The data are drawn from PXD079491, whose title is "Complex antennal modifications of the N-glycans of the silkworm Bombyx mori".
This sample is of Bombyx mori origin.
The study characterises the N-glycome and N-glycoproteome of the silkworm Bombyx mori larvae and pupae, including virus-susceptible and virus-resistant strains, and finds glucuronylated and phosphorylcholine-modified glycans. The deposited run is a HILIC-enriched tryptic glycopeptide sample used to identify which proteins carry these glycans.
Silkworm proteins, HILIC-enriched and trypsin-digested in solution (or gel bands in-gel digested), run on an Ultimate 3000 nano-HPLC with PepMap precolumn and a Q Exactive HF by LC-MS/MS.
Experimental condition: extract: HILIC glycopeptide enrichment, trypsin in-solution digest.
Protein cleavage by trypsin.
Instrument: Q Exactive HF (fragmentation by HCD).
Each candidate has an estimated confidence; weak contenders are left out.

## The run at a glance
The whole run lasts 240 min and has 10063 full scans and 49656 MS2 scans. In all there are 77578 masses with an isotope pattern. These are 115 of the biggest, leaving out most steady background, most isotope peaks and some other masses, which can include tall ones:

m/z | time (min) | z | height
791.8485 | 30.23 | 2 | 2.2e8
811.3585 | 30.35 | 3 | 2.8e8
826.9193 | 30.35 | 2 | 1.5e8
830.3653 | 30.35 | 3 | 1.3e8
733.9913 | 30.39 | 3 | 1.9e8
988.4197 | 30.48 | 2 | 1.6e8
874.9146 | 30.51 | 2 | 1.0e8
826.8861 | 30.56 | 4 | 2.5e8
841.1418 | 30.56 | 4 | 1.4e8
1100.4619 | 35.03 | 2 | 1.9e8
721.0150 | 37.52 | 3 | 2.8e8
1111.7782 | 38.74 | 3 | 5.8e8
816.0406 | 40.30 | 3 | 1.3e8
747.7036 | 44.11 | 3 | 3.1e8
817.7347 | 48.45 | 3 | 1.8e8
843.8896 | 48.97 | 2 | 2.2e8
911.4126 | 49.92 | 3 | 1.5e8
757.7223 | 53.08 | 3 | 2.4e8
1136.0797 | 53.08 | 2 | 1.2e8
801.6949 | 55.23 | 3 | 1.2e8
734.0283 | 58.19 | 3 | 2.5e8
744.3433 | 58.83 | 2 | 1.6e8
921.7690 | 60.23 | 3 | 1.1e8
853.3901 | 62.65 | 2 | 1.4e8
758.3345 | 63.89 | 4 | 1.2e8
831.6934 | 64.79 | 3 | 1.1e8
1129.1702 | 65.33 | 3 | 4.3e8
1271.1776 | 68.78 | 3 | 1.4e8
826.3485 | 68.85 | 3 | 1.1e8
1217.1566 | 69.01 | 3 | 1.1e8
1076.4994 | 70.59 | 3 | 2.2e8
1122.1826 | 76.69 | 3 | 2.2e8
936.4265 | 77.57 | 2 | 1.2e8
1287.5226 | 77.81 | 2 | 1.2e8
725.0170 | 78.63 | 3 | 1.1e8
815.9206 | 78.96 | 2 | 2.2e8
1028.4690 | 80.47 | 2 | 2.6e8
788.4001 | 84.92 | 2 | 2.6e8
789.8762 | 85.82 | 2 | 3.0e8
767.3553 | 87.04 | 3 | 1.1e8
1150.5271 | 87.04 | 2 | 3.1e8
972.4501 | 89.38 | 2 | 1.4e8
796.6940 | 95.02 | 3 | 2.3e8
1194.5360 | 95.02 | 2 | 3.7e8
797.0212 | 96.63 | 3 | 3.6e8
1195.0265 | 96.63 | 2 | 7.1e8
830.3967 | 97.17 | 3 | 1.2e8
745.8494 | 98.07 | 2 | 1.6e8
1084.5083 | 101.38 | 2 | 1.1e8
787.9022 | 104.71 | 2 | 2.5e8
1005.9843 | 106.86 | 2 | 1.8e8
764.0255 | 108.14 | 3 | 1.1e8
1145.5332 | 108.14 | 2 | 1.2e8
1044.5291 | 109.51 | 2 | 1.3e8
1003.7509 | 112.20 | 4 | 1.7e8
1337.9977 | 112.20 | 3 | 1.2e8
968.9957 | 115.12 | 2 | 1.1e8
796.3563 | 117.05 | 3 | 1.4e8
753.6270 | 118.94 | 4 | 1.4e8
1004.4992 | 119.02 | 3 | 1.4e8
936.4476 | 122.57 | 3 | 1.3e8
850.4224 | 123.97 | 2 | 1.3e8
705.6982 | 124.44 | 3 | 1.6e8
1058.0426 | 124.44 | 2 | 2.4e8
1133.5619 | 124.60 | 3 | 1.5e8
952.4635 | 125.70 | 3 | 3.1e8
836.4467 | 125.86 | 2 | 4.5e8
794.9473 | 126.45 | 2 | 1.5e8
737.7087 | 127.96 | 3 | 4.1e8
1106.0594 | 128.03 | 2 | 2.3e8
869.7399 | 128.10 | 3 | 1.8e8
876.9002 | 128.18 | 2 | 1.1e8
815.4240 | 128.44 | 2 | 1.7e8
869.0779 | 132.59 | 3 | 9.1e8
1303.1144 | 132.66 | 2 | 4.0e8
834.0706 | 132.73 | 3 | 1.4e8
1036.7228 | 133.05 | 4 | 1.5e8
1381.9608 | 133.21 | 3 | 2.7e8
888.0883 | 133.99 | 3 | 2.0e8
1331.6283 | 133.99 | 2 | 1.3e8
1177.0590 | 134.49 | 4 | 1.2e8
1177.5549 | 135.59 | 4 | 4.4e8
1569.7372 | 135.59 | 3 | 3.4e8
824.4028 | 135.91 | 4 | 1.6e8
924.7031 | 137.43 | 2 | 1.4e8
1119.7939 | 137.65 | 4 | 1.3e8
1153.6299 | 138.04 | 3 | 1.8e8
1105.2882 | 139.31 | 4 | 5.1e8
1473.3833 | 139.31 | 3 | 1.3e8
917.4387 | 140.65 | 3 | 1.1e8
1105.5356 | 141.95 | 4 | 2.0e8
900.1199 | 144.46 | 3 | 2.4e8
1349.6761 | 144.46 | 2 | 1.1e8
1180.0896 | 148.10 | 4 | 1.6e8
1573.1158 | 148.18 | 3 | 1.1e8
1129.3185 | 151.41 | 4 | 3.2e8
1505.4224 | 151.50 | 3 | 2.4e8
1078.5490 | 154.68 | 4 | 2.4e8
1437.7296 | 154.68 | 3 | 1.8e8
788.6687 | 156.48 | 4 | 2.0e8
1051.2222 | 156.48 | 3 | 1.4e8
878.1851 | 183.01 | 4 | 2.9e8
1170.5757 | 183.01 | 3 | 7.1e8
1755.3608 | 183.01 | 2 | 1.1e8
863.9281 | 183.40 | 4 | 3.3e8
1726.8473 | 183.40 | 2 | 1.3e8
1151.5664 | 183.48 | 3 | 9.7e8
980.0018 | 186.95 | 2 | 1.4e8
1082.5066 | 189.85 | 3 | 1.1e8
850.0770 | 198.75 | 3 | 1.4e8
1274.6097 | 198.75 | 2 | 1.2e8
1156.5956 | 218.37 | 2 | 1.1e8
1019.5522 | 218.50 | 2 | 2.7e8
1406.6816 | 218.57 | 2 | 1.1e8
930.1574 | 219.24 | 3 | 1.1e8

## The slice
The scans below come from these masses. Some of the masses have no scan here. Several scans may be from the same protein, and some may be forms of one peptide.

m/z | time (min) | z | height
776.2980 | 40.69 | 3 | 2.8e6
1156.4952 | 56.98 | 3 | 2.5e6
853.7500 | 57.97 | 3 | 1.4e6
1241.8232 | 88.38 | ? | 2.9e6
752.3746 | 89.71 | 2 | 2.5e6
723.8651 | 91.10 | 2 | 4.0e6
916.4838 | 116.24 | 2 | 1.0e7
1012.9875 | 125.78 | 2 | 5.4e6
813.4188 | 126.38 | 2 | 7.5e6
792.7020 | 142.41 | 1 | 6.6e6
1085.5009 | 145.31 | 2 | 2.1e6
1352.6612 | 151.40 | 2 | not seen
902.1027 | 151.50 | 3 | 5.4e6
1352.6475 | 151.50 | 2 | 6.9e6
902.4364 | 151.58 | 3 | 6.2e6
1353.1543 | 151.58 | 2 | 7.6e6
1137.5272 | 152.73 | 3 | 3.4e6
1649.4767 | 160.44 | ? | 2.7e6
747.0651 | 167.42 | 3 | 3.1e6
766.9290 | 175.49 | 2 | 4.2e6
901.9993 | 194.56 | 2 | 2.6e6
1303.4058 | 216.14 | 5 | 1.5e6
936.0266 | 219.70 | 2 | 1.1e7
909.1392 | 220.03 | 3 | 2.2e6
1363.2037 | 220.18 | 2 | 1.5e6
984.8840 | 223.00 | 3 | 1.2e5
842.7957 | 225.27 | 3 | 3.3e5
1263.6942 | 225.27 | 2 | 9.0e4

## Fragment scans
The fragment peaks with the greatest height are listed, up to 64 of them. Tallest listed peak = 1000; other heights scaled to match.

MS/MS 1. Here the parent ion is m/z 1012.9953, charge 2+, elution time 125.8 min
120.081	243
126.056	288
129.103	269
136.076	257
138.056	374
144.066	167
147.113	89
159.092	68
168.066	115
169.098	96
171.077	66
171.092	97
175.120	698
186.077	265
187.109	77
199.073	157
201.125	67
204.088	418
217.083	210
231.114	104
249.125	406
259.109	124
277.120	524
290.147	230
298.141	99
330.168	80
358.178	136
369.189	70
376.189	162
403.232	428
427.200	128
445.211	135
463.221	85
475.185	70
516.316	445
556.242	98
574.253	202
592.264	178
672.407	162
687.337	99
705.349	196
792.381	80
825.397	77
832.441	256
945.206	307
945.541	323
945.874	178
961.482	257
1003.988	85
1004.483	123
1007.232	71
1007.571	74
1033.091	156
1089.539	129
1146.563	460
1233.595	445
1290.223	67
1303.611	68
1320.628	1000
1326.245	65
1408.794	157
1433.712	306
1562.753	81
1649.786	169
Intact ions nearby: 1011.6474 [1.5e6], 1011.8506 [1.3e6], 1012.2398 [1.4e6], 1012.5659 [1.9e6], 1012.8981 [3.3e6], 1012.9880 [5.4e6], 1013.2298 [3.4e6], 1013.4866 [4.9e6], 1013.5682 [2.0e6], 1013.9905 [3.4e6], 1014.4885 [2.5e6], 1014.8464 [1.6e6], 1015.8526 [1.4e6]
Assignments: 175.120 y1 +R | 290.147 y2 +D | 403.232 y3 +L | 516.316 y4 +I | 672.407 y6 +GV | 832.441 y7 +C[+57.0215] | 961.482 y8 +E | 1089.539 y9 +Q | 1146.563 y10 +G | 1233.595 y11 +S | 1320.628 y12 +S | 1433.712 y13 +I | 1562.753 y14 +E | 1649.786 y15 +S | 825.397 y15++ | 277.120 b2 +EF | 376.189 b3 +V | 463.221 b4 +S | 592.264 b5 +E | 705.349 b6 +I | 792.381 b7 +S | 1303.611 y12-NH3 | 259.109 b2-H2O | 358.178 b3-H2O | 445.211 b4-H2O | 574.253 b5-H2O | 687.337 b6-H2O | 249.125 a2 | 1003.988 p-H2O++ | 1004.483 p-NH3++ | 169.098 int(VS-H2O) | 187.109 int(VS) | 199.073 int(SE-H2O) | 201.125 int(IS) | 217.083 int(SE) | 330.168 int(SEI) | 120.081 imm F
Putative peptide: EFVSEISSGQEC[+57.0215]GVILDR
ID confidence: very high

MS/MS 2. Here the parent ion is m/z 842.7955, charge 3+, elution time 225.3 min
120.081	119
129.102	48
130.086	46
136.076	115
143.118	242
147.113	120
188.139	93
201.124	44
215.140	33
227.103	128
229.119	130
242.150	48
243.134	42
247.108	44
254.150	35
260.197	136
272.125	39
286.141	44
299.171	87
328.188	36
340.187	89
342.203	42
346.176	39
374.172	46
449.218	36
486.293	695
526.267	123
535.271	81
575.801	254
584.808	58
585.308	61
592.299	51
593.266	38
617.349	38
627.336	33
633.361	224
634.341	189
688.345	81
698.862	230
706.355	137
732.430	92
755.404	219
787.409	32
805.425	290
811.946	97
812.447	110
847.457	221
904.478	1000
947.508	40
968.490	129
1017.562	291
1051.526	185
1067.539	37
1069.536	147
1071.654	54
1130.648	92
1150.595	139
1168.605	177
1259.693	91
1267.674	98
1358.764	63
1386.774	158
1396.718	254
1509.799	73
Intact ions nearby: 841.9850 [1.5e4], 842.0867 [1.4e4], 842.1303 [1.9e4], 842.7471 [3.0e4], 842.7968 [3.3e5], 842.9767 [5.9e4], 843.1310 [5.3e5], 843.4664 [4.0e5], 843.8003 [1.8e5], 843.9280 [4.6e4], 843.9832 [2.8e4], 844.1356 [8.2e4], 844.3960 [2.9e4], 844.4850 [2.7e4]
Assignments: 147.113 y1 +K | 260.197 y2 +I | 486.293 y4 +PE | 633.361 y5 +F | 732.430 y6 +V | 847.457 y7 +D | 904.478 y8 +G | 1017.562 y9 +L | 1130.648 y10 +L | 1259.693 y11 +E | 1358.764 y12 +V | 449.218 b4 | 706.355 b7 +GSL | 805.425 b8 +V | 968.490 b9 +Y | 1069.536 b10 +T | 1168.605 b11 +V | 1267.674 b12 +V | 1396.718 b13 +E | 1509.799 b14 +L | 129.102 y1-H2O | 130.086 y1-NH3 | 688.345 b7-H2O | 787.409 b8-H2O | 1051.526 b10-H2O | 1150.595 b11-H2O | 201.124 int(SL) | 215.140 int(EL-CO) | 227.103 int(PE) | 229.119 int(VE) | 243.134 int(EL) | 272.125 int(GDV) | 286.141 int(LGD) | 328.188 int(VVE) | 340.187 int(PEI) | 342.203 int(VEL) | 374.172 int(FPE) | 120.081 imm F | 136.076 imm Y
Putative peptide: PGFFGSLVYTVVELLGDVFPEIK
ID confidence: very high

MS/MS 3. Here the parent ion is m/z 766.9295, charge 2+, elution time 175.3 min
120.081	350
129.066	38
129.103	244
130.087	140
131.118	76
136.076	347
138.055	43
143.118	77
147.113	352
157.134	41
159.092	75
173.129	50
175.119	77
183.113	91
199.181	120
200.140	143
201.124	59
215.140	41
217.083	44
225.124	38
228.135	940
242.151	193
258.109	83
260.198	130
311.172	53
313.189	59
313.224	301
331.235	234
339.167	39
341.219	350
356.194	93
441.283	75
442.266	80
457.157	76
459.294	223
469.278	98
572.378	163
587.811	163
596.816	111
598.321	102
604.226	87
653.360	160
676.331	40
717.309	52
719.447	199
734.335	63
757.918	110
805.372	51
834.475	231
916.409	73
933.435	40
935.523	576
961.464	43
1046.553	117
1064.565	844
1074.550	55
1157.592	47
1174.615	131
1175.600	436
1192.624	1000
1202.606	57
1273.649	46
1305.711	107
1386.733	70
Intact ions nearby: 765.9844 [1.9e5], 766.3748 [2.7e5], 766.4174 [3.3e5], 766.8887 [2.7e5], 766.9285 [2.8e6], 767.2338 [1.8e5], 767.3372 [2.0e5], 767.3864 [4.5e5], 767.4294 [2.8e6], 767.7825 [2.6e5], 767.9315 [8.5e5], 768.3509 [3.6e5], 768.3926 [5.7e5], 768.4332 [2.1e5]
Assignments: 147.113 y1 +K | 260.198 y2 +L | 331.235 y3 +A | 459.294 y4 +Q | 572.378 y5 +L | 719.447 y6 +F | 834.475 y7 +D | 935.523 y8 +T | 1064.565 y9 +E | 1192.624 y10 +Q | 596.816 y10++ | 1305.711 y11 +I | 653.360 y11++ | 228.135 b3 +GGL | 341.219 b4 +I | 469.278 b5 +Q | 598.321 b6 +E | 961.464 b9 +TDF | 1074.550 b10 +L | 1202.606 b11 +Q | 1273.649 b12 +A | 1386.733 b13 +L | 129.103 y1-H2O | 130.087 y1-NH3 | 313.224 y3-H2O | 441.283 y4-H2O | 442.266 y4-NH3 | 1046.553 y9-H2O | 1174.615 y10-H2O | 1175.600 y10-NH3 | 587.811 y10-H2O++ | 200.140 a3 | 757.918 p-H2O++ | 217.083 int(TD) | 242.151 int(IQ) | 258.109 int(QE) | 313.189 int(LQA) | 120.081 imm F
Putative peptide: GGLIQETDFLQALK
ID confidence: very high

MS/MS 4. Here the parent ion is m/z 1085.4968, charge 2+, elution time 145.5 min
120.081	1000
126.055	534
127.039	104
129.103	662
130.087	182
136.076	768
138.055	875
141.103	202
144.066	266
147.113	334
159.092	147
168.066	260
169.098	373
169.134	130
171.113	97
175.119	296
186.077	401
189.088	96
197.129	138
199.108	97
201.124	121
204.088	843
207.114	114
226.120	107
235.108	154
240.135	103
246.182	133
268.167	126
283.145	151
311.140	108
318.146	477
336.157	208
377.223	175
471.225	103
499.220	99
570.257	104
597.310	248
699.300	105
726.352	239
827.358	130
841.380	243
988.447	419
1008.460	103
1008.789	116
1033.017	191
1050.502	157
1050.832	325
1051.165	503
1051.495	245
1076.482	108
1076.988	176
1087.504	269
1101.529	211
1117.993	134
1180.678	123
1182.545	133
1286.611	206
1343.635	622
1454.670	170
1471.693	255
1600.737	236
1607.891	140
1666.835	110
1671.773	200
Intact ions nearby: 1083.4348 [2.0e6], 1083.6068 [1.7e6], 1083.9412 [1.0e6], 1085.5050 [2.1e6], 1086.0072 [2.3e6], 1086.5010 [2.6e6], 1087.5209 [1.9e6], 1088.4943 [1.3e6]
Assignments: 147.113 y1 +K | 246.182 y2 +V | 377.223 y3 +M | 597.310 y5 +GY | 726.352 y6 +E | 841.380 y7 +D | 988.447 y8 +F | 1101.529 y9 +I | 1286.611 y11 +GQ | 1343.635 y12 +G | 1471.693 y13 +Q | 1600.737 y14 +E | 1671.773 y15 +A | 189.088 b2 +TS | 336.157 b3 +F | 499.220 b4 +Y | 570.257 b5 +A | 699.300 b6 +E | 827.358 b7 +Q | 1182.545 b11 | 129.103 y1-H2O | 130.087 y1-NH3 | 1454.670 y13-NH3 | 318.146 b3-H2O | 471.225 a4 | 1076.482 p-H2O++ | 1076.988 p-NH3++ | 207.114 int(SF-CO) | 235.108 int(SF) | 283.145 int(FY-CO) | 311.140 int(FY) | 120.081 imm F | 136.076 imm Y
Putative peptide: TSFYAEQGGQIFDEGYMVK
ID confidence: very high

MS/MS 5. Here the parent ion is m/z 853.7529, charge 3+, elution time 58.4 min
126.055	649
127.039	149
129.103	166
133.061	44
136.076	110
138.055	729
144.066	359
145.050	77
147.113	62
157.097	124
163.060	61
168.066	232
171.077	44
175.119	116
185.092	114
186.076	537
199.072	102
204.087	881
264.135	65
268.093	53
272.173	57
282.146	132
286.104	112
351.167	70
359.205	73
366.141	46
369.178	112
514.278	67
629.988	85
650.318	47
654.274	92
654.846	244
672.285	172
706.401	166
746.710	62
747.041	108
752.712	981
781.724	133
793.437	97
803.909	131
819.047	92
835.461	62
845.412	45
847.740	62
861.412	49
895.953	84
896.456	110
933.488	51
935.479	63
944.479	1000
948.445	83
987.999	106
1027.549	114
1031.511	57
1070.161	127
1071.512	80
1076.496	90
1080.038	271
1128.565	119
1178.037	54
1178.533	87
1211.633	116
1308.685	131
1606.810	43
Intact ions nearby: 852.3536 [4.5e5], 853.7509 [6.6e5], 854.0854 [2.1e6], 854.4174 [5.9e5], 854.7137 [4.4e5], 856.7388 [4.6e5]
Assignments: 175.119 y1 +R | 272.173 y2 +P | 359.205 y3 +S | 706.401 y6 +PHI | 793.437 y7 +S | 1027.549 y9 +PH | 514.278 y9++ | 1211.633 y11 +PS | 1308.685 y12 +P | 654.846 y12++ | 1606.810 y15 +PNS | 803.909 y15++ | 895.953 y17++ +PS | 944.479 y18++ +P | 987.999 y19++ +S | 1031.511 y20++ +S | 1080.038 y21++ +P | 1128.565 y22++ +P | 752.712 y22+++ | 781.724 y23+++ +S | 672.285 b7 | 935.479 y18-H2O++ | 199.072 b2-H2O | 286.104 b3-H2O | 654.274 b7-H2O | 847.740 p-H2O+++ | 264.135 int(SPP-H2O) | 282.146 int(SPP) | 369.178 int(SPPS) | 896.456 y17++ isotope
Putative peptide: DTSPPSSPPSPNSPPSPHSPHISPR
ID confidence: very high

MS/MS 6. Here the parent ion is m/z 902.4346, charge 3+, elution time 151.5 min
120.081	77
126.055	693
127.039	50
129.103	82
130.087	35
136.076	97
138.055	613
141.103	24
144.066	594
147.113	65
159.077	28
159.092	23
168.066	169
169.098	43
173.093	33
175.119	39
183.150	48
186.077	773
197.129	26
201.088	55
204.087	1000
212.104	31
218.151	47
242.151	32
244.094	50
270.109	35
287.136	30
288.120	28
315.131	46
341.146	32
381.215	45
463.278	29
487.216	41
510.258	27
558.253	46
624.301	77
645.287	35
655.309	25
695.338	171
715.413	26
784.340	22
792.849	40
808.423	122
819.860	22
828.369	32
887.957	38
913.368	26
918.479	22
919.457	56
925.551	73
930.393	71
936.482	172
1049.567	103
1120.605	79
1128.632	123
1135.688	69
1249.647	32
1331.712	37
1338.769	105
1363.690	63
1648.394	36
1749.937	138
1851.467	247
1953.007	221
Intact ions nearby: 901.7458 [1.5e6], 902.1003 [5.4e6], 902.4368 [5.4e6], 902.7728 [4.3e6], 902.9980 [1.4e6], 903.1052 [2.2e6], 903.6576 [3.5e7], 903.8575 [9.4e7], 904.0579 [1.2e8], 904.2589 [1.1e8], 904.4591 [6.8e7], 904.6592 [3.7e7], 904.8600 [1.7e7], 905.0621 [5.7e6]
Assignments: 147.113 y1 +K | 218.151 y2 +A | 381.215 y3 +Y | 510.258 y4 +E | 624.301 y5 +N | 695.338 y6 +A | 808.423 y7 +I | 936.482 y8 +Q | 1049.567 y9 +I | 1120.605 y10 +A | 1249.647 y11 +E | 1363.690 y12 +N | 887.957 y16++ | 201.088 b2 +AE | 288.120 b3 +S | 487.216 b5 +AQ | 558.253 b6 +A | 645.287 b7 +S | 930.393 b10 +GNN | 129.103 y1-H2O | 130.087 y1-NH3 | 918.479 y8-H2O | 919.457 y8-NH3 | 270.109 b3-H2O | 341.146 b4-H2O | 913.368 b10-NH3 | 173.093 a2 | 287.136 int(SAQ) | 315.131 int(NEA) | 655.309 int(PNSLNE) | 136.076 imm Y
Putative peptide: AESAQASGNNPNSLNEAIQIANEYAK picked at isotope +1
ID confidence: very high

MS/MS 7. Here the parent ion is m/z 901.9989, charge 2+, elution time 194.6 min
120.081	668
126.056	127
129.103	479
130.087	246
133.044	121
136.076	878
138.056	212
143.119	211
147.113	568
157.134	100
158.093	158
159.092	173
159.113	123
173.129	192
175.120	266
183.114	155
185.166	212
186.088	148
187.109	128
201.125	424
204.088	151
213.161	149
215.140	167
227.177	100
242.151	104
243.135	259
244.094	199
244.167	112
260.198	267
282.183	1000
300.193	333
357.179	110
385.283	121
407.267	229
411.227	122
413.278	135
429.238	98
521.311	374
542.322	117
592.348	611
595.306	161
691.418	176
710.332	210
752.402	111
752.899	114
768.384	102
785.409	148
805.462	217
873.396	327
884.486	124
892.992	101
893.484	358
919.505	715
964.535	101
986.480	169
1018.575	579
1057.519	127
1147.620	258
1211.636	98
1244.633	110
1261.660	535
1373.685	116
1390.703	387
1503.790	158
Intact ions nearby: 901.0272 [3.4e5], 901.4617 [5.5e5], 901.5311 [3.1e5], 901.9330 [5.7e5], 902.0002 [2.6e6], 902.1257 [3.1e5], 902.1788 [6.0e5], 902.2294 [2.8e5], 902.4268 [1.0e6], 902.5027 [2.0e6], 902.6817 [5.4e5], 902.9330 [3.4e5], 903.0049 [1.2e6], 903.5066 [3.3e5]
Assignments: 147.113 y1 +K | 260.198 y2 +I | 407.267 y3 +F | 521.311 y4 +N | 592.348 y5 +A | 691.418 y6 +V | 805.462 y7 +N | 919.505 y8 +N | 1018.575 y9 +V | 1147.620 y10 +E | 1261.660 y11 +N | 1390.703 y12 +E | 1503.790 y13 +L | 752.402 y13++ | 201.125 b2 +LS | 300.193 b3 +V | 413.278 b4 +L | 542.322 b5 +E | 785.409 b7 +NE | 884.486 b8 +V | 1211.636 b11 +NNV | 129.103 y1-H2O | 130.087 y1-NH3 | 1244.633 y11-NH3 | 1373.685 y12-NH3 | 183.114 b2-H2O | 282.183 b3-H2O | 768.384 b7-NH3 | 173.129 a2 | 385.283 a4 | 892.992 p-H2O++ | 893.484 p-NH3++ | 158.093 int(AN-CO) | 159.113 int(SV-CO) | 185.166 int(VL-CO) | 186.088 int(AN) | 187.109 int(SV) | 213.161 int(VL) | 215.140 int(LE-CO) | 243.135 int(LE) | 244.094 int(EN) | 357.179 int(LEN) | 429.238 int(SVLE) | 120.081 imm F | 752.899 y13++ isotope
Putative peptide: LSVLENEVNNVANFIK
ID confidence: very high

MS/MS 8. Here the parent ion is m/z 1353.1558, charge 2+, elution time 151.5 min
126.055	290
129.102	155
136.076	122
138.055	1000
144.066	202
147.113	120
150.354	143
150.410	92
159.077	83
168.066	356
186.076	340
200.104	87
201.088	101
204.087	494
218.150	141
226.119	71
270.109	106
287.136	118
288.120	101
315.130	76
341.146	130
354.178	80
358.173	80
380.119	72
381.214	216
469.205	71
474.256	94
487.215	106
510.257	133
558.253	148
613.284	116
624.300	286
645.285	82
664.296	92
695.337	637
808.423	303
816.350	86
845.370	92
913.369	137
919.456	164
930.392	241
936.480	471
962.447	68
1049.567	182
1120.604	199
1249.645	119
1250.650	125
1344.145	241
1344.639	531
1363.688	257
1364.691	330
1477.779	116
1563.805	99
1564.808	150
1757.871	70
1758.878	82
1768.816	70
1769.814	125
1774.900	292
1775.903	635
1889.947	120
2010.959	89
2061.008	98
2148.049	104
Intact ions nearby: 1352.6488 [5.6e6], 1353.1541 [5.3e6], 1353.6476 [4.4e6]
Assignments: 147.113 y1 +K | 218.150 y2 +A | 381.214 y3 +Y | 510.257 y4 +E | 624.300 y5 +N | 695.337 y6 +A | 808.423 y7 +I | 936.480 y8 +Q | 1049.567 y9 +I | 1120.604 y10 +A | 1249.645 y11 +E | 1363.688 y12 +N | 1563.805 y14 +SL | 2061.008 y19 | 201.088 b2 +AE | 288.120 b3 +S | 487.215 b5 +AQ | 558.253 b6 +A | 645.285 b7 +S | 816.350 b9 +GN | 930.392 b10 +N | 2010.959 b20 | 129.102 y1-H2O | 919.456 y8-NH3 | 1757.871 y16-H2O | 270.109 b3-H2O | 341.146 b4-H2O | 469.205 b5-H2O | 913.369 b10-NH3 | 1344.145 p-H2O++ | 159.077 int(SA) | 200.104 int(AQ) | 287.136 int(SAQ) | 315.130 int(NEA) | 358.173 int(SAQA) | 136.076 imm Y | 1250.650 y11 isotope | 1344.639 p-H2O++ isotope | 1364.691 y12 isotope | 1564.808 y14 isotope | 1758.878 y16-H2O isotope
Putative peptide: AESAQASGNNPN[+0.9840]SLNEAIQIANEYAK
ID confidence: low
Alternatives: AESAQASGNNPNSLN[+0.9840]EAIQIANEYAK [very low]; AESAQASGNNPNSLNEAIQIANEYAK picked at isotope +1 [very low]

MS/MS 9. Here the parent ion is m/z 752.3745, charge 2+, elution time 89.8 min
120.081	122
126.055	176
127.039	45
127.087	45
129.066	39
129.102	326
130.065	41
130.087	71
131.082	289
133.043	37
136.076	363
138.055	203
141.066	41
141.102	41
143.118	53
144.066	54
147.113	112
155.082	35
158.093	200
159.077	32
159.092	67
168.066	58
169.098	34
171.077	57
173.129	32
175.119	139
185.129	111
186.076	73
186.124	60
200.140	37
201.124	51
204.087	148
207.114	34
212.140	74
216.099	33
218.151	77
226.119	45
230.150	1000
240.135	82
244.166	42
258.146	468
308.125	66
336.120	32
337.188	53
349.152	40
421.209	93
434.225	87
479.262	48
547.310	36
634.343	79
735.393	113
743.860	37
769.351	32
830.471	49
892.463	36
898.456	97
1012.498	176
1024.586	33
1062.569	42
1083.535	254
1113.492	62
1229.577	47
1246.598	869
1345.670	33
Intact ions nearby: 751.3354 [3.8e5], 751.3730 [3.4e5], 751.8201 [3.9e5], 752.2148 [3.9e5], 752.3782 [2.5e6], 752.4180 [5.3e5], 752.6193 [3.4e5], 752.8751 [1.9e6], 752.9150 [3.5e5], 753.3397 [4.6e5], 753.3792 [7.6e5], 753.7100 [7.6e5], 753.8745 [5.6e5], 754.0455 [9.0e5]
Assignments: 147.113 y1 +K | 218.151 y2 +A | 434.225 y4 +SE | 547.310 y5 +L | 634.343 y6 +S | 735.393 y7 +T | 898.456 y8 +Y | 1012.498 y9 +N | 1083.535 y10 +A | 1246.598 y11 +Y | 1345.670 y12 +V | 159.077 b1 +[+57.0215]-T | 258.146 b2 +V | 421.209 b3 +Y | 769.351 b6 +ANY | 129.102 y1-H2O | 130.087 y1-NH3 | 200.140 y2-H2O | 201.124 y2-NH3 | 1229.577 y11-NH3 | 240.135 b2-H2O | 131.082 a1 | 230.150 a2 | 743.860 p-NH3++ | 349.152 int(YAN) | 136.076 imm Y
Putative peptide: [+57.0215]-TVYANYTSLSEAK
ID confidence: moderate

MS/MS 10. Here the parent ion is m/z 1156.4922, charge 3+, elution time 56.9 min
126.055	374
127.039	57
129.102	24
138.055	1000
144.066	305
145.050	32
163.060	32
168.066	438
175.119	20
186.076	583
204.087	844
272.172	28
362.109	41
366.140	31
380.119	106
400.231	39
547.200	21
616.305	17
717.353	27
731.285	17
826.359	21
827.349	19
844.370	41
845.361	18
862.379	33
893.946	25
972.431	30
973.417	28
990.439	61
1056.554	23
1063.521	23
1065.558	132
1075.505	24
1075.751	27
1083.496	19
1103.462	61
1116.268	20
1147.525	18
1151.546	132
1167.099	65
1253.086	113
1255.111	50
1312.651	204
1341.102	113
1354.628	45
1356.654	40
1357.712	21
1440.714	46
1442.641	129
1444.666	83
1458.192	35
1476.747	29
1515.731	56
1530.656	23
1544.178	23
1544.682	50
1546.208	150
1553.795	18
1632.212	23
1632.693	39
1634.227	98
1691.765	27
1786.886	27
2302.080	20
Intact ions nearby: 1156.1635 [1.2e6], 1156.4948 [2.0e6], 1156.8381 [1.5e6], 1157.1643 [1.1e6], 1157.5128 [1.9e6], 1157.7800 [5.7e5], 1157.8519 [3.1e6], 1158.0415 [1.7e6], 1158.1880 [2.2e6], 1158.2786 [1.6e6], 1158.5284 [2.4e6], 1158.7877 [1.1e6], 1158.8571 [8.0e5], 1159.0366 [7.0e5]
Assignments: -
Putative peptide: unassigned

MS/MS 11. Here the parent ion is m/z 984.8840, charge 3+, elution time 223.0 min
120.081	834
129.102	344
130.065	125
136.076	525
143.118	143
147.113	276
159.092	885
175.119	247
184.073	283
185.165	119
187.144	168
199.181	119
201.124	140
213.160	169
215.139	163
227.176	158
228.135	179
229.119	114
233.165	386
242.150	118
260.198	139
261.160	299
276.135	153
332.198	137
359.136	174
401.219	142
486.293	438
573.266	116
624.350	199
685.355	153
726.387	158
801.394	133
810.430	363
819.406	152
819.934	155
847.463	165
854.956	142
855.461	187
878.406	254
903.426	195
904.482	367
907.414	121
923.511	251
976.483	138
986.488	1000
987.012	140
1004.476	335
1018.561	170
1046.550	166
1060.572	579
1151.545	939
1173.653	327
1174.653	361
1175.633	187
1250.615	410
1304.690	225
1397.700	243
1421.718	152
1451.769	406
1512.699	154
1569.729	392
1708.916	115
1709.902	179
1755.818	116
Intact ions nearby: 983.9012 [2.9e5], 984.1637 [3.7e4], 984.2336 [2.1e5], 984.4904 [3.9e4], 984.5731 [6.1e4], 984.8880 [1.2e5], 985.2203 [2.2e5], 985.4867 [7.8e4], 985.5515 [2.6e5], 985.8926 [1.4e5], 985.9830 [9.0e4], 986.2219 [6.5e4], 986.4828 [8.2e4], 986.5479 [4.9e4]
Relative to scan 2, this peptide measures about 426.27 Da heavier. The peaks in common include that scan's y1, y2, y4, y7 and y8.
Assignments: 147.113 y1 +K | 260.198 y2 +I | 486.293 y4 +PE | 847.463 y7 +DVF | 904.482 y8 +G | 228.135 b2 +LN | 129.102 y1-H2O | 120.081 imm F | 136.076 imm Y
Putative peptide: LNAKPGFFGSLVYTVVELLGDVFPEIK
ID confidence: low

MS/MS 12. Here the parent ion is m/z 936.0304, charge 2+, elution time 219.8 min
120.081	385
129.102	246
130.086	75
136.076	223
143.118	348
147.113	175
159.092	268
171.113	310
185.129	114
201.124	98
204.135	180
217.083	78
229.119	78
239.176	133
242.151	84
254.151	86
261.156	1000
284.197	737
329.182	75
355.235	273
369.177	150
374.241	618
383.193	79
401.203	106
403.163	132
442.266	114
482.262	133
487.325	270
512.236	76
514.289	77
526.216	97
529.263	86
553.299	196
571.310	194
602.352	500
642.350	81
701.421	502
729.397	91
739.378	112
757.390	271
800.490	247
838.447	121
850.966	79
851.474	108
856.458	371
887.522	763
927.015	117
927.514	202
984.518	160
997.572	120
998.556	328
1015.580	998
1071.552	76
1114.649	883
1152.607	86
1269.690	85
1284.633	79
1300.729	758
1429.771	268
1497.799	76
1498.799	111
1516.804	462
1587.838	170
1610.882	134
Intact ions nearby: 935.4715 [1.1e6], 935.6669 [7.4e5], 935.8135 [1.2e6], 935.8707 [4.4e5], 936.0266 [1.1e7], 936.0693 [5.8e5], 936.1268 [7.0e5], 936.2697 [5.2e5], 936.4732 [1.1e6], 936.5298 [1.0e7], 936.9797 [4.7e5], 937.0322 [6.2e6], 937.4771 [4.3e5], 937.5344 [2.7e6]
Assignments: 147.113 y1 +K | 204.135 y2 +G | 261.156 y3 +G | 374.241 y4 +I | 487.325 y5 +I | 602.352 y6 +D | 701.421 y7 +V | 800.490 y8 +V | 887.522 y9 +S | 1015.580 y10 +Q | 1114.649 y11 +V | 1300.729 y12 +W | 1429.771 y13 +E | 1516.804 y14 +S | 1587.838 y15 +A | 850.966 y16++ +L | 171.113 b2 +GL | 284.197 b3 +L | 355.235 b4 +A | 442.266 b5 +S | 571.310 b6 +E | 757.390 b7 +W | 856.458 b8 +V | 984.518 b9 +Q | 1071.552 b10 +S | 1269.690 b12 +VV | 1497.799 b14 +DI | 1610.882 b15 +I | 129.102 y1-H2O | 130.086 y1-NH3 | 997.572 y10-H2O | 998.556 y10-NH3 | 642.350 y12-NH3++ | 1498.799 y14-H2O | 553.299 b6-H2O | 739.378 b7-H2O | 838.447 b8-H2O | 1152.607 b11-H2O | 143.118 a2 | 729.397 a7 | 927.015 p-H2O++ | 927.514 p-NH3++ | 185.129 int(LA) | 201.124 int(DI-CO) | 217.083 int(SE) | 229.119 int(DI) | 401.203 int(LASE) | 403.163 int(SEW) | 159.092 imm W | 851.474 y16++ isotope
Putative peptide: GLLASEWVQSVVDIIGGK
ID confidence: very high

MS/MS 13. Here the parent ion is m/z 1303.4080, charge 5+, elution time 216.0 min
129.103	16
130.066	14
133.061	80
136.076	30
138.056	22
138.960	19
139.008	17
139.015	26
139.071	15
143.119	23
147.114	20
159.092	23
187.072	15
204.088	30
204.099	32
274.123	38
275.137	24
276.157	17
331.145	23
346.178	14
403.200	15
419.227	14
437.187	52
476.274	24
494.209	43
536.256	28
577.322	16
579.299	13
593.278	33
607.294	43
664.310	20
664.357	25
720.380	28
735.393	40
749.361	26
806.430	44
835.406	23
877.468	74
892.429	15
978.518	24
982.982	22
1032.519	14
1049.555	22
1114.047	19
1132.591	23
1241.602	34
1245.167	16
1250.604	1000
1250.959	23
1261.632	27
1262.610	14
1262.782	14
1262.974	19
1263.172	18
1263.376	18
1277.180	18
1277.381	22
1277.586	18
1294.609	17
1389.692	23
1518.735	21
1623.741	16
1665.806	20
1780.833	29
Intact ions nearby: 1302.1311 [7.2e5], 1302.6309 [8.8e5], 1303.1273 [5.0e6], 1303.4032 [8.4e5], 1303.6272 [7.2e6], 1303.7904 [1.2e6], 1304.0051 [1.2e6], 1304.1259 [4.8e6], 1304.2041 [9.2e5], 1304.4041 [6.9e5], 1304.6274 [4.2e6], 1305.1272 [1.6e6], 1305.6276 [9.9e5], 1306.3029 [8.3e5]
Assignments: -
Putative peptide: unidentified
Seems to contain ions of: LC[+57.0215]YVALDFEQEMQTAAASTSLEK [z=2] - 147.114 y1 | 274.123 b2 | 276.157 y2 | 437.187 b3 | 476.274 y4 | 536.256 b4 | 577.322 y5 | 607.294 b5 | 720.380 b6 | 735.393 y7 | 806.430 y8 | 835.406 b7 | 877.468 y9

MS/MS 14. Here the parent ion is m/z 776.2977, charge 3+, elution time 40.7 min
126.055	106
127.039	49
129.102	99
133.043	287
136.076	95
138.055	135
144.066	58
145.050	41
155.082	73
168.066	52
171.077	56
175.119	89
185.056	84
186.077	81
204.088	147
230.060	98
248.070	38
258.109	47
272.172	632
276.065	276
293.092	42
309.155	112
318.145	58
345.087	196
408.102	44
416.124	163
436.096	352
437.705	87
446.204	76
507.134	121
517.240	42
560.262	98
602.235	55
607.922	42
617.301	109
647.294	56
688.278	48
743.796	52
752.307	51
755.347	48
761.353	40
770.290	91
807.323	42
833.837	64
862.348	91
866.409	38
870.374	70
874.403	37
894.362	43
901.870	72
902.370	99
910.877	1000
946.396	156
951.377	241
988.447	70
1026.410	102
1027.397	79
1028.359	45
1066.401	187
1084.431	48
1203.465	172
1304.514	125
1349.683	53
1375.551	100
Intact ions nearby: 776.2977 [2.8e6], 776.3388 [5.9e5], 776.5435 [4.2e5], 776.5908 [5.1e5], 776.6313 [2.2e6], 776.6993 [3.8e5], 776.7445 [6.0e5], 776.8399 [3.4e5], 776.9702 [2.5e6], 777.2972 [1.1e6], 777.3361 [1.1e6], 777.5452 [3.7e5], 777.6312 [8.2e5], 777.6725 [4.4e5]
Assignments: 175.119 y1 +R | 560.262 y4 +PQC[+57.0215] | 647.294 y5 +S | 807.323 y6 +C[+57.0215] | 894.362 y7 +S | 951.377 y8 +G | 1066.401 y9 +D | 1203.465 y10 +H | 602.235 y10++ | 1304.514 y11 +T | 1375.551 y12 +A | 688.278 y12++ | 752.307 y13++ +Q | 833.837 y14++ +Y | 862.348 y15++ +G | 910.877 y16++ +P | 946.396 y17++ +A | 1026.410 y18++ +C[+57.0215] | 276.065 b2 +C[+57.0215]D | 436.096 b3 +C[+57.0215] | 507.134 b4 +A | 743.796 y13-NH3++ | 901.870 y16-H2O++ | 902.370 y16-NH3++ | 133.043 a1 | 248.070 a2 | 408.102 a3 | 770.290 p-H2O+++ | 155.082 int(PG) | 318.145 int(PGY) | 446.204 int(PGYQ) | 517.240 int(PGYQA) | 136.076 imm Y
Putative peptide: C[+57.0215]DC[+57.0215]APGYQATHDGSC[+57.0215]SPQC[+57.0215]R
ID confidence: very high

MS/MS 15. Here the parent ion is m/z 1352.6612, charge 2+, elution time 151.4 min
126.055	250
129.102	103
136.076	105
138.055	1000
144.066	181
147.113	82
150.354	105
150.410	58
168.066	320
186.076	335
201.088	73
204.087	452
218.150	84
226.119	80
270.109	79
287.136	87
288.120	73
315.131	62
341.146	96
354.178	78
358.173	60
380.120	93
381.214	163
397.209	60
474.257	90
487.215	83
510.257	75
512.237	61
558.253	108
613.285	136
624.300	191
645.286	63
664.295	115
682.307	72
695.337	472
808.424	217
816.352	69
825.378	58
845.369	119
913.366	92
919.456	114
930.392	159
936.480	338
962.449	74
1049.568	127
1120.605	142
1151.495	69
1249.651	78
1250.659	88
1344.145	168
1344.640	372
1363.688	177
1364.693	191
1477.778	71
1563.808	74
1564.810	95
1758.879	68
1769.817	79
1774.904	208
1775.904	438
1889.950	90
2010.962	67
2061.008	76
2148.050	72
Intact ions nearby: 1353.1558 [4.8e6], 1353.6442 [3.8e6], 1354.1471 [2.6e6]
Assignments: 147.113 y1 +K | 218.150 y2 +A | 381.214 y3 +Y | 510.257 y4 +E | 624.300 y5 +N | 695.337 y6 +A | 808.424 y7 +I | 936.480 y8 +Q | 1049.568 y9 +I | 1120.605 y10 +A | 1249.651 y11 +E | 1363.688 y12 +N | 1563.808 y14 +SL | 1774.904 y16 +PN | 201.088 b2 +AE | 288.120 b3 +S | 487.215 b5 +AQ | 558.253 b6 +A | 645.286 b7 +S | 816.352 b9 +GN | 930.392 b10 +N | 129.102 y1-H2O | 919.456 y8-NH3 | 270.109 b3-H2O | 341.146 b4-H2O | 913.366 b10-NH3 | 1344.145 p-NH3++ | 287.136 int(SAQ) | 315.131 int(NEA) | 358.173 int(SAQA) | 136.076 imm Y | 1250.659 y11 isotope | 1344.640 p-NH3++ isotope | 1364.693 y12 isotope | 1564.810 y14 isotope | 1775.904 y16 isotope
Putative peptide: AESAQASGNNPNSLNEAIQIANEYAK
ID confidence: very high

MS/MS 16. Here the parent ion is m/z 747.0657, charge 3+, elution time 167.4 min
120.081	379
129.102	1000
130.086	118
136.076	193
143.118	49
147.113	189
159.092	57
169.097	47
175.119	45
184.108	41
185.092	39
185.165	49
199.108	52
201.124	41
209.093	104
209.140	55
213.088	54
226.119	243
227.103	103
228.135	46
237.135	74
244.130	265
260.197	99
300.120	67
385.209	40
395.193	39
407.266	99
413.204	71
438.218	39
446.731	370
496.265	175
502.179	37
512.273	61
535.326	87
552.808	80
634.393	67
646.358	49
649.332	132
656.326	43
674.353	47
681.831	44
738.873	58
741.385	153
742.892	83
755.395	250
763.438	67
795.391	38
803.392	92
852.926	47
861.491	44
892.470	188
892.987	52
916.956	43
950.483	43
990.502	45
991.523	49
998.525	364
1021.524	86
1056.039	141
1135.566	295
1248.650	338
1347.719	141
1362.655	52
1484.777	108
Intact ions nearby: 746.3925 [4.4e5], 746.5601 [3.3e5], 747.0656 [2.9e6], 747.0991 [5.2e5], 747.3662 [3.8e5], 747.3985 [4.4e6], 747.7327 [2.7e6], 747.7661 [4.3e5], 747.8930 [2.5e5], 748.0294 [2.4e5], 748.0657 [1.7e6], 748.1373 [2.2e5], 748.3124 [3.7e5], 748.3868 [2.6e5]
Assignments: 147.113 y1 +K | 260.197 y2 +L | 407.266 y3 +F | 535.326 y4 +Q | 634.393 y5 +V | 763.438 y6 +E | 1021.524 y8 +EE | 1135.566 y9 +N | 1248.650 y10 +I | 1347.719 y11 +V | 1484.777 y12 +H | 742.892 y12++ | 998.525 y17++ | 1056.039 y18++ +D | 244.130 b2 +KD | 656.326 b6 | 755.395 b7 +V | 446.731 b8++ +H | 991.523 b9 +V | 496.265 b9++ | 552.808 b10++ +I | 674.353 b12++ +NE | 738.873 b13++ +E | 803.392 b14++ +E | 852.926 b15++ +V | 916.956 b16++ +Q | 129.102 y1-H2O | 130.086 y1-NH3 | 226.119 b2-H2O | 227.103 b2-NH3 | 438.218 b8-NH3++ | 741.385 p-NH3+++ | 185.092 int(DP-CO) | 201.124 int(SI) | 209.140 int(VH-CO) | 213.088 int(DP) | 228.135 int(IN) | 237.135 int(VH) | 300.120 int(PDS) | 413.204 int(PDSI) | 502.179 int(NEEE) | 512.273 int(PDSIV) | 649.332 int(PDSIVH) | 120.081 imm F
Putative peptide: KDPDSIVHVINEEEVQFLK
ID confidence: very high

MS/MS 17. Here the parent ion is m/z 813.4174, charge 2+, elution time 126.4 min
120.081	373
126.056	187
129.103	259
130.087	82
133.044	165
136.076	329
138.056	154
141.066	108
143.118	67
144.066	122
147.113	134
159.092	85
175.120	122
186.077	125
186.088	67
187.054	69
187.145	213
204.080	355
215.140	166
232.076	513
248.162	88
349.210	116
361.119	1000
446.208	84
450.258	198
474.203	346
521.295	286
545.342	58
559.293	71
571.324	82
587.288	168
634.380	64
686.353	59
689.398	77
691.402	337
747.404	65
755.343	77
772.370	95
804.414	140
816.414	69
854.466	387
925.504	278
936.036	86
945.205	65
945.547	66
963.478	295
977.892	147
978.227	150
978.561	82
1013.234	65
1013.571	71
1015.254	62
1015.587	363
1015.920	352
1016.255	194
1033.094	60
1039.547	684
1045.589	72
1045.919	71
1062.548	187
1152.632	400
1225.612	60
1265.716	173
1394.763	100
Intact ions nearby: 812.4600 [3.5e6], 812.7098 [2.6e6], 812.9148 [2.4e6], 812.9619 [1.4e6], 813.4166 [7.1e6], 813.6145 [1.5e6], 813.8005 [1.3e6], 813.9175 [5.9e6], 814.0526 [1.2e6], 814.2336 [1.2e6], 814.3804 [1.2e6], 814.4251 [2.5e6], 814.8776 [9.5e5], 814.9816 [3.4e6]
Assignments: 147.113 y1 +K | 248.162 y2 +T | 349.210 y3 +T | 450.258 y4 +T | 521.295 y5 +A | 634.380 y6 +I | 691.402 y7 +G | 854.466 y8 +Y | 925.504 y9 +A | 1039.547 y10 +N | 1152.632 y11 +L | 1265.716 y12 +L | 1394.763 y13 +E | 232.076 b2 +C[+57.0215]A | 361.119 b3 +E | 474.203 b4 +L | 587.288 b5 +L | 772.370 b7 +NA | 129.103 y1-H2O | 130.087 y1-NH3 | 755.343 b7-NH3 | 133.044 a1 | 204.080 a2 | 446.208 a4 | 559.293 a5 | 804.414 p-H2O++ | 186.088 int(NA) | 136.076 imm Y
Putative peptide: C[+57.0215]AELLNAYGIATTTK
ID confidence: very high

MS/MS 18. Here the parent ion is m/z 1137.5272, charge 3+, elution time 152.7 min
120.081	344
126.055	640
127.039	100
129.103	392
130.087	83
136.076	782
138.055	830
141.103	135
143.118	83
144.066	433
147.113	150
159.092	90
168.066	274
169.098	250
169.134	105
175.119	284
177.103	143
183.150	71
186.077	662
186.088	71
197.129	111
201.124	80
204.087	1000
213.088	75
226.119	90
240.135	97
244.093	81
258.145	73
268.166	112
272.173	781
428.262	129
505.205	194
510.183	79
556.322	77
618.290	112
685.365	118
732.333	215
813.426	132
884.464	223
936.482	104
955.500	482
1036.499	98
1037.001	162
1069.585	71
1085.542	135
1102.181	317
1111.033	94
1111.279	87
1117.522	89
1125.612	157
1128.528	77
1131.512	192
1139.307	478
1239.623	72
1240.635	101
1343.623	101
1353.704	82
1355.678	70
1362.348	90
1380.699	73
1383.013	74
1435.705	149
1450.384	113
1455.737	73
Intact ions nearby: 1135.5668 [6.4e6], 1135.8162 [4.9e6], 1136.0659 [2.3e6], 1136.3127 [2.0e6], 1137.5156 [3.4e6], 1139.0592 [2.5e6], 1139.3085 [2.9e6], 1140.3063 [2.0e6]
Assignments: -
Putative peptide: no confident match

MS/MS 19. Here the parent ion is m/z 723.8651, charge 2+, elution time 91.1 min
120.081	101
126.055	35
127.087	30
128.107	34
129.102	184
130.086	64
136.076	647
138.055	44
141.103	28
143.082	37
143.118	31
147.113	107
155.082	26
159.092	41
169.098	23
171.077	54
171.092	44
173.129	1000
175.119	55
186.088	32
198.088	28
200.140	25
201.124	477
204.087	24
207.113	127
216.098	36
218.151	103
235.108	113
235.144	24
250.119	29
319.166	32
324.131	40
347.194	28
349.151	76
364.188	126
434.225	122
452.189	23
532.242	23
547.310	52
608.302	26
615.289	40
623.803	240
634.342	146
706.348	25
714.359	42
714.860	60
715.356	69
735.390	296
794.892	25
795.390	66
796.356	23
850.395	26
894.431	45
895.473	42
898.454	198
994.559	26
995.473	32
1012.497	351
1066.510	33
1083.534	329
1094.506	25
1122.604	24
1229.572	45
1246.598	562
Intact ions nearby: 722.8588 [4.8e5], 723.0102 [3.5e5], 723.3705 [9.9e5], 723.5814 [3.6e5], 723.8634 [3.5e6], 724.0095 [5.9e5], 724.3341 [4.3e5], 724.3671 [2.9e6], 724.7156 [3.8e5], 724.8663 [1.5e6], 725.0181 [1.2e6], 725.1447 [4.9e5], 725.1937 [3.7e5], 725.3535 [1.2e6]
Assignments: 147.113 y1 +K | 218.151 y2 +A | 347.194 y3 +E | 434.225 y4 +S | 547.310 y5 +L | 634.342 y6 +S | 735.390 y7 +T | 898.454 y8 +Y | 1012.497 y9 +N | 1083.534 y10 +A | 1246.598 y11 +Y | 623.803 y11++ | 201.124 b2 +TV | 364.188 b3 +Y | 1229.572 b11 | 129.102 y1-H2O | 130.086 y1-NH3 | 200.140 y2-H2O | 1066.510 y10-NH3 | 615.289 y11-NH3++ | 532.242 b5-NH3 | 796.356 b7-NH3 | 173.129 a2 | 714.860 p-H2O++ | 186.088 int(AN) | 207.113 int(YA-CO) | 235.108 int(YA) | 349.151 int(YAN) | 136.076 imm Y | 715.356 p-H2O++ isotope
Putative peptide: TVYANYTSLSEAK
ID confidence: very high

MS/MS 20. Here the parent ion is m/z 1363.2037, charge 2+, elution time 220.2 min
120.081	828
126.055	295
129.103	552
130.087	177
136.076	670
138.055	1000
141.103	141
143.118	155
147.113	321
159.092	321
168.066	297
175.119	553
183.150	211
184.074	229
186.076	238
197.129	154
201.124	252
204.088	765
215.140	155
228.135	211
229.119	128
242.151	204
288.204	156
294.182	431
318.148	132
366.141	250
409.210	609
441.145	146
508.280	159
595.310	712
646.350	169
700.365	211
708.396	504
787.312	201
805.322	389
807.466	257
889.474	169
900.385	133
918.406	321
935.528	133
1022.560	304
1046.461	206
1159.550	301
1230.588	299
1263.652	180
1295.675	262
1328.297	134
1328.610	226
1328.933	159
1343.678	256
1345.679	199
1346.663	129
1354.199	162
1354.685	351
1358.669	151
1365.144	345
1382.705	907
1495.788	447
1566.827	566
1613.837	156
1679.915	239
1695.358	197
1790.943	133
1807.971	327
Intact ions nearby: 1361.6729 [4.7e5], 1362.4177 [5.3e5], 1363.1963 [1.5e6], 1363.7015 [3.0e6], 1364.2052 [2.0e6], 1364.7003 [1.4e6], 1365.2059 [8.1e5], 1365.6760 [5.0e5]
Assignments: 147.113 y1 +K | 294.182 y2 +F | 409.210 y3 +D | 508.280 y4 +V | 595.310 y5 +S | 708.396 y6 +L | 807.466 y7 +V | 935.528 y8 +Q | 1022.560 y9 +S | 1295.675 y11 +C[+57.0215]L | 1382.705 y12 +S | 1495.788 y13 +I | 1566.827 y14 +A | 1679.915 y15 +L | 1807.971 y16 +Q | 805.322 b8 | 918.406 b9 +I | 1046.461 b10 +Q | 1159.550 b11 +L | 1230.588 b12 +A | 1343.678 b13 +I | 129.103 y1-H2O | 130.087 y1-NH3 | 1790.943 y16-NH3 | 787.312 b8-H2O | 1354.199 p-H2O++ | 1354.685 p-NH3++ | 201.124 int(LS) | 228.135 int(QV) | 229.119 int(DL) | 242.151 int(IQ) | 120.081 imm F
Putative peptide: SDLSTDDAIQLAISC[+57.0215]LSQVLSVDFK
ID confidence: very high

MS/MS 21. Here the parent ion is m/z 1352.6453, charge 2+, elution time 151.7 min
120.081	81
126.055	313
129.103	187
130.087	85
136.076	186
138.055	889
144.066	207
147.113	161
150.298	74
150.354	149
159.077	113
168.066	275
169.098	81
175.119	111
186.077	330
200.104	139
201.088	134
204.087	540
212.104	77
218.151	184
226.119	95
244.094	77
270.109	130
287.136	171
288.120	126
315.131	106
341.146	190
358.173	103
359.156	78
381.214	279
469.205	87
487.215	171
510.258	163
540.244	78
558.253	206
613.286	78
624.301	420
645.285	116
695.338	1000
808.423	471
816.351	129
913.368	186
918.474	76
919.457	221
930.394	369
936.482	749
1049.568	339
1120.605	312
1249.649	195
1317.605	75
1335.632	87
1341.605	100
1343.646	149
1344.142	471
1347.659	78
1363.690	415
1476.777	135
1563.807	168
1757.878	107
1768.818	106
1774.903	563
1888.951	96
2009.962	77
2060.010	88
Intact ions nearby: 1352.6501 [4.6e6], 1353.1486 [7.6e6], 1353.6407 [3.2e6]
Same precursor as scan 15 and at about the same time. Shared peaks include that scan's y7, y8, y9, y10, y11, y12, y14 and y16.
Assignments: 147.113 y1 +K | 218.151 y2 +A | 381.214 y3 +Y | 510.258 y4 +E | 624.301 y5 +N | 695.338 y6 +A | 808.423 y7 +I | 936.482 y8 +Q | 1049.568 y9 +I | 1120.605 y10 +A | 1249.649 y11 +E | 1363.690 y12 +N | 1476.777 y13 +L | 1563.807 y14 +S | 1774.903 y16 +PN | 1888.951 y17 +N | 2060.010 y19 +GN | 201.088 b2 +AE | 288.120 b3 +S | 359.156 b4 +A | 487.215 b5 +Q | 558.253 b6 +A | 645.285 b7 +S | 816.351 b9 +GN | 930.394 b10 +N | 1341.605 b14 | 1768.818 b18 | 2009.962 b20 +QI | 129.103 y1-H2O | 130.087 y1-NH3 | 918.474 y8-H2O | 919.457 y8-NH3 | 1757.878 y16-NH3 | 270.109 b3-H2O | 341.146 b4-H2O | 469.205 b5-H2O | 540.244 b6-H2O | 913.368 b10-NH3 | 1343.646 p-H2O++ | 1344.142 p-NH3++ | 159.077 int(SA) | 200.104 int(AQ) | 212.104 int(NP) | 244.094 int(NE) | 287.136 int(SAQ) | 315.131 int(NEA) | 358.173 int(SAQA) | 136.076 imm Y
Putative peptide: AESAQASGNNPNSLNEAIQIANEYAK
ID confidence: very high

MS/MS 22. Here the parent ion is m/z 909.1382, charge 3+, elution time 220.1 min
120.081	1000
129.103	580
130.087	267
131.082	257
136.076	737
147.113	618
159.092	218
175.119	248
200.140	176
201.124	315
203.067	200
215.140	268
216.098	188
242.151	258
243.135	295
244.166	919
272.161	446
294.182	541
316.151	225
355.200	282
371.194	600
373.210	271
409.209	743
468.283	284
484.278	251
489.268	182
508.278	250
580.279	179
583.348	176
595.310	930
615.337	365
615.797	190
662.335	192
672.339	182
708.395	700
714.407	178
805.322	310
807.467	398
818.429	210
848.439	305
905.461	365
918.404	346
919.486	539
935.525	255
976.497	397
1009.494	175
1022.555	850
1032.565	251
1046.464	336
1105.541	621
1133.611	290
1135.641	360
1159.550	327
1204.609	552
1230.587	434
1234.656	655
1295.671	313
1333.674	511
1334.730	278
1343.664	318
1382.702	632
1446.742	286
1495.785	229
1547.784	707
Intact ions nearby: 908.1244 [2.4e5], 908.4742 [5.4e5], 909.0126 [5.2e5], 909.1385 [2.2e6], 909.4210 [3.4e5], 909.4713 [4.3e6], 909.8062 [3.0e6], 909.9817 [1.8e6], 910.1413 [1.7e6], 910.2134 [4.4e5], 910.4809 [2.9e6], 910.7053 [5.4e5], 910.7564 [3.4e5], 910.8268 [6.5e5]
The same neutral mass as scan 20, in a different charge state and at about the same time. Shared peaks include that scan's y5, y6, y7, y8, y9, y11, y12 and y13.
Assignments: 147.113 y1 +K | 294.182 y2 +F | 409.209 y3 +D | 508.278 y4 +V | 595.310 y5 +S | 708.395 y6 +L | 807.467 y7 +V | 935.525 y8 +Q | 1022.555 y9 +S | 1135.641 y10 +L | 1295.671 y11 +C[+57.0215] | 1382.702 y12 +S | 1495.785 y13 +I | 203.067 b2 +SD | 316.151 b3 +L | 805.322 b8 | 918.404 b9 +I | 1046.464 b10 +Q | 1159.550 b11 +L | 1230.587 b12 +A | 1343.664 b13 +I | 129.103 y1-H2O | 130.087 y1-NH3 | 201.124 int(LS) | 216.098 int(SQ) | 242.151 int(IQ) | 272.161 int(AIS) | 120.081 imm F
Putative peptide: SDLSTDDAIQLAISC[+57.0215]LSQVLSVDFK
ID confidence: very high

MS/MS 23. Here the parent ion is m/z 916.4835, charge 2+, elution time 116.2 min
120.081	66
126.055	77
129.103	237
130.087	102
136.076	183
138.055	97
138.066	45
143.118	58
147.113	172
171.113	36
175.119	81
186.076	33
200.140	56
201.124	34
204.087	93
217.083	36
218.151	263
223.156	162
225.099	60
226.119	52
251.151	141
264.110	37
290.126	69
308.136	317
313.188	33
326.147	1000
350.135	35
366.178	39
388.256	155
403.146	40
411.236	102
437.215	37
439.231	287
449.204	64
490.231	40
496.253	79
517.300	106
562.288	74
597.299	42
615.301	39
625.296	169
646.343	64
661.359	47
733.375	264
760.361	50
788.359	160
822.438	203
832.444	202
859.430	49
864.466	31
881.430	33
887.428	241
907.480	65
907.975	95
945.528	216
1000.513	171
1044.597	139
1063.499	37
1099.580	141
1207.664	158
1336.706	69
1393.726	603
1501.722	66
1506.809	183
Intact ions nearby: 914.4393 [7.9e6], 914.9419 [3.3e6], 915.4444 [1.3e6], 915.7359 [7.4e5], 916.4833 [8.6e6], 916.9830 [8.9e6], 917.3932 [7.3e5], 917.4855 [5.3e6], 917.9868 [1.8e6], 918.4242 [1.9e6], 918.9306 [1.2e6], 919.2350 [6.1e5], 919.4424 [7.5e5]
Assignments: 147.113 y1 +K | 218.151 y2 +A | 388.256 y4 +GI | 517.300 y5 +E | 646.343 y6 +E | 733.375 y7 +S | 832.444 y8 +V | 945.528 y9 +I | 1044.597 y10 +V | 1207.664 y11 +Y | 1336.706 y12 +E | 1393.726 y13 +G | 1506.809 y14 +I | 822.438 y15++ +H | 326.147 b3 +TSH | 439.231 b4 +I | 496.253 b5 +G | 625.296 b6 +E | 788.359 b7 +Y | 887.428 b8 +V | 1000.513 b9 +I | 1099.580 b10 +V | 1501.722 b14 | 129.103 y1-H2O | 130.087 y1-NH3 | 200.140 y2-H2O | 201.124 y2-NH3 | 308.136 b3-H2O | 411.236 a4 | 597.299 a6 | 760.361 a7 | 859.430 a8 | 907.480 p-H2O++ | 143.118 int(IG-CO) | 171.113 int(IG) | 217.083 int(SE) | 223.156 int(HI-CO) | 225.099 int(SH) | 251.151 int(HI) | 350.135 int(GEY) | 403.146 int(SEEG) | 437.215 int(HIGE) | 449.204 int(GEYV) | 136.076 imm Y | 907.975 p-H2O++ isotope
Putative peptide: TSHIGEYVIVSEEGIAK
ID confidence: very high

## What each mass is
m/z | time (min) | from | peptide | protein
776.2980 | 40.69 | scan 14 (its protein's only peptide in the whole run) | C[+57.0215]DC[+57.0215]APGYQATHDGSC[+57.0215]SPQC[+57.0215]R | AD10 (rests on one peptide)
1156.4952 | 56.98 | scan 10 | unknown | -
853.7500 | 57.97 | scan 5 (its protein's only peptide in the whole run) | DTSPPSSPPSPNSPPSPHSPHISPR | Transmembrane protein 209 (A0A8R2AMV2) (rests on one peptide)
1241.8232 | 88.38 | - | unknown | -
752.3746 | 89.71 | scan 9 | [+57.0215]-TVYANYTSLSEAK (uncertain) | Alanine--tRNA ligase, cytoplasmic (P21894), if the peptide is right
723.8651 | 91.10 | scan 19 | TVYANYTSLSEAK | Alanine--tRNA ligase, cytoplasmic (P21894)
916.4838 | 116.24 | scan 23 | TSHIGEYVIVSEEGIAK | Alanine--tRNA ligase, cytoplasmic (P21894)
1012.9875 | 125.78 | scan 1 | EFVSEISSGQEC[+57.0215]GVILDR | Alanine--tRNA ligase, cytoplasmic (P21894)
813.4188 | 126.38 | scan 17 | C[+57.0215]AELLNAYGIATTTK | bmphgdh
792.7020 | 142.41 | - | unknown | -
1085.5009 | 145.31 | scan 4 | TSFYAEQGGQIFDEGYMVK | Alanine--tRNA ligase, cytoplasmic (P21894)
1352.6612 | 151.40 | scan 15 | AESAQASGNNPNSLNEAIQIANEYAK | Alanine--tRNA ligase, cytoplasmic (P21894)
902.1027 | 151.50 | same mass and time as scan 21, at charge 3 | AESAQASGNNPNSLNEAIQIANEYAK | Alanine--tRNA ligase, cytoplasmic (P21894)
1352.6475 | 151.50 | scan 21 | AESAQASGNNPNSLNEAIQIANEYAK | Alanine--tRNA ligase, cytoplasmic (P21894)
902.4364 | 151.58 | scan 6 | AESAQASGNNPNSLNEAIQIANEYAK picked at isotope +1 | Alanine--tRNA ligase, cytoplasmic (P21894)
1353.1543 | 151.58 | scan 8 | AESAQASGNNPN[+0.9840]SLNEAIQIANEYAK (modification uncertain) | Alanine--tRNA ligase, cytoplasmic (P21894)
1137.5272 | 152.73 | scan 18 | unknown | -
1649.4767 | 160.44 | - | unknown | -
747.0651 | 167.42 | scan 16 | KDPDSIVHVINEEEVQFLK | Alanine--tRNA ligase, cytoplasmic (P21894)
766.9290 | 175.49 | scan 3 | GGLIQETDFLQALK | bmphgdh
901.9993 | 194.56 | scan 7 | LSVLENEVNNVANFIK | Alanine--tRNA ligase, cytoplasmic (P21894)
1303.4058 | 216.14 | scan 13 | unknown | -
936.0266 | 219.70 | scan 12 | GLLASEWVQSVVDIIGGK | Alanine--tRNA ligase, cytoplasmic (P21894)
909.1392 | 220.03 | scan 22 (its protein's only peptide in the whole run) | SDLSTDDAIQLAISC[+57.0215]LSQVLSVDFK | Proteasome subunit alpha type (Q1HPR1) (rests on one peptide)
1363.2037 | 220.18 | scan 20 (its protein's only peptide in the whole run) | SDLSTDDAIQLAISC[+57.0215]LSQVLSVDFK | Proteasome subunit alpha type (Q1HPR1) (rests on one peptide)
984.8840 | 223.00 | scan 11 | LNAKPGFFGSLVYTVVELLGDVFPEIK (uncertain) | Alanine--tRNA ligase, cytoplasmic (P21894), if the peptide is right
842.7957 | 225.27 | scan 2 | PGFFGSLVYTVVELLGDVFPEIK | Alanine--tRNA ligase, cytoplasmic (P21894)
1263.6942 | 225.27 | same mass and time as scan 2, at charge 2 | PGFFGSLVYTVVELLGDVFPEIK | Alanine--tRNA ligase, cytoplasmic (P21894)

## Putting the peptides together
- Scans 1, 2, 4, 6, 7, 8, 12, 15, 16, 19, 21 and 23: 9 peptides of Alanine--tRNA ligase, cytoplasmic (P21894). These scans cover residues 343-384, 517-553, 666-678, 732-748, 768-783, 916-933 and 938-963 of its 967 residues. Scans 9 and 11 may belong here too.
- Scans 3 and 17: 2 peptides of D-3-phosphoglycerate dehydrogenase (bmphgdh, H9JRZ9). These scans cover residues 123-137 and 341-354 of its 432 residues.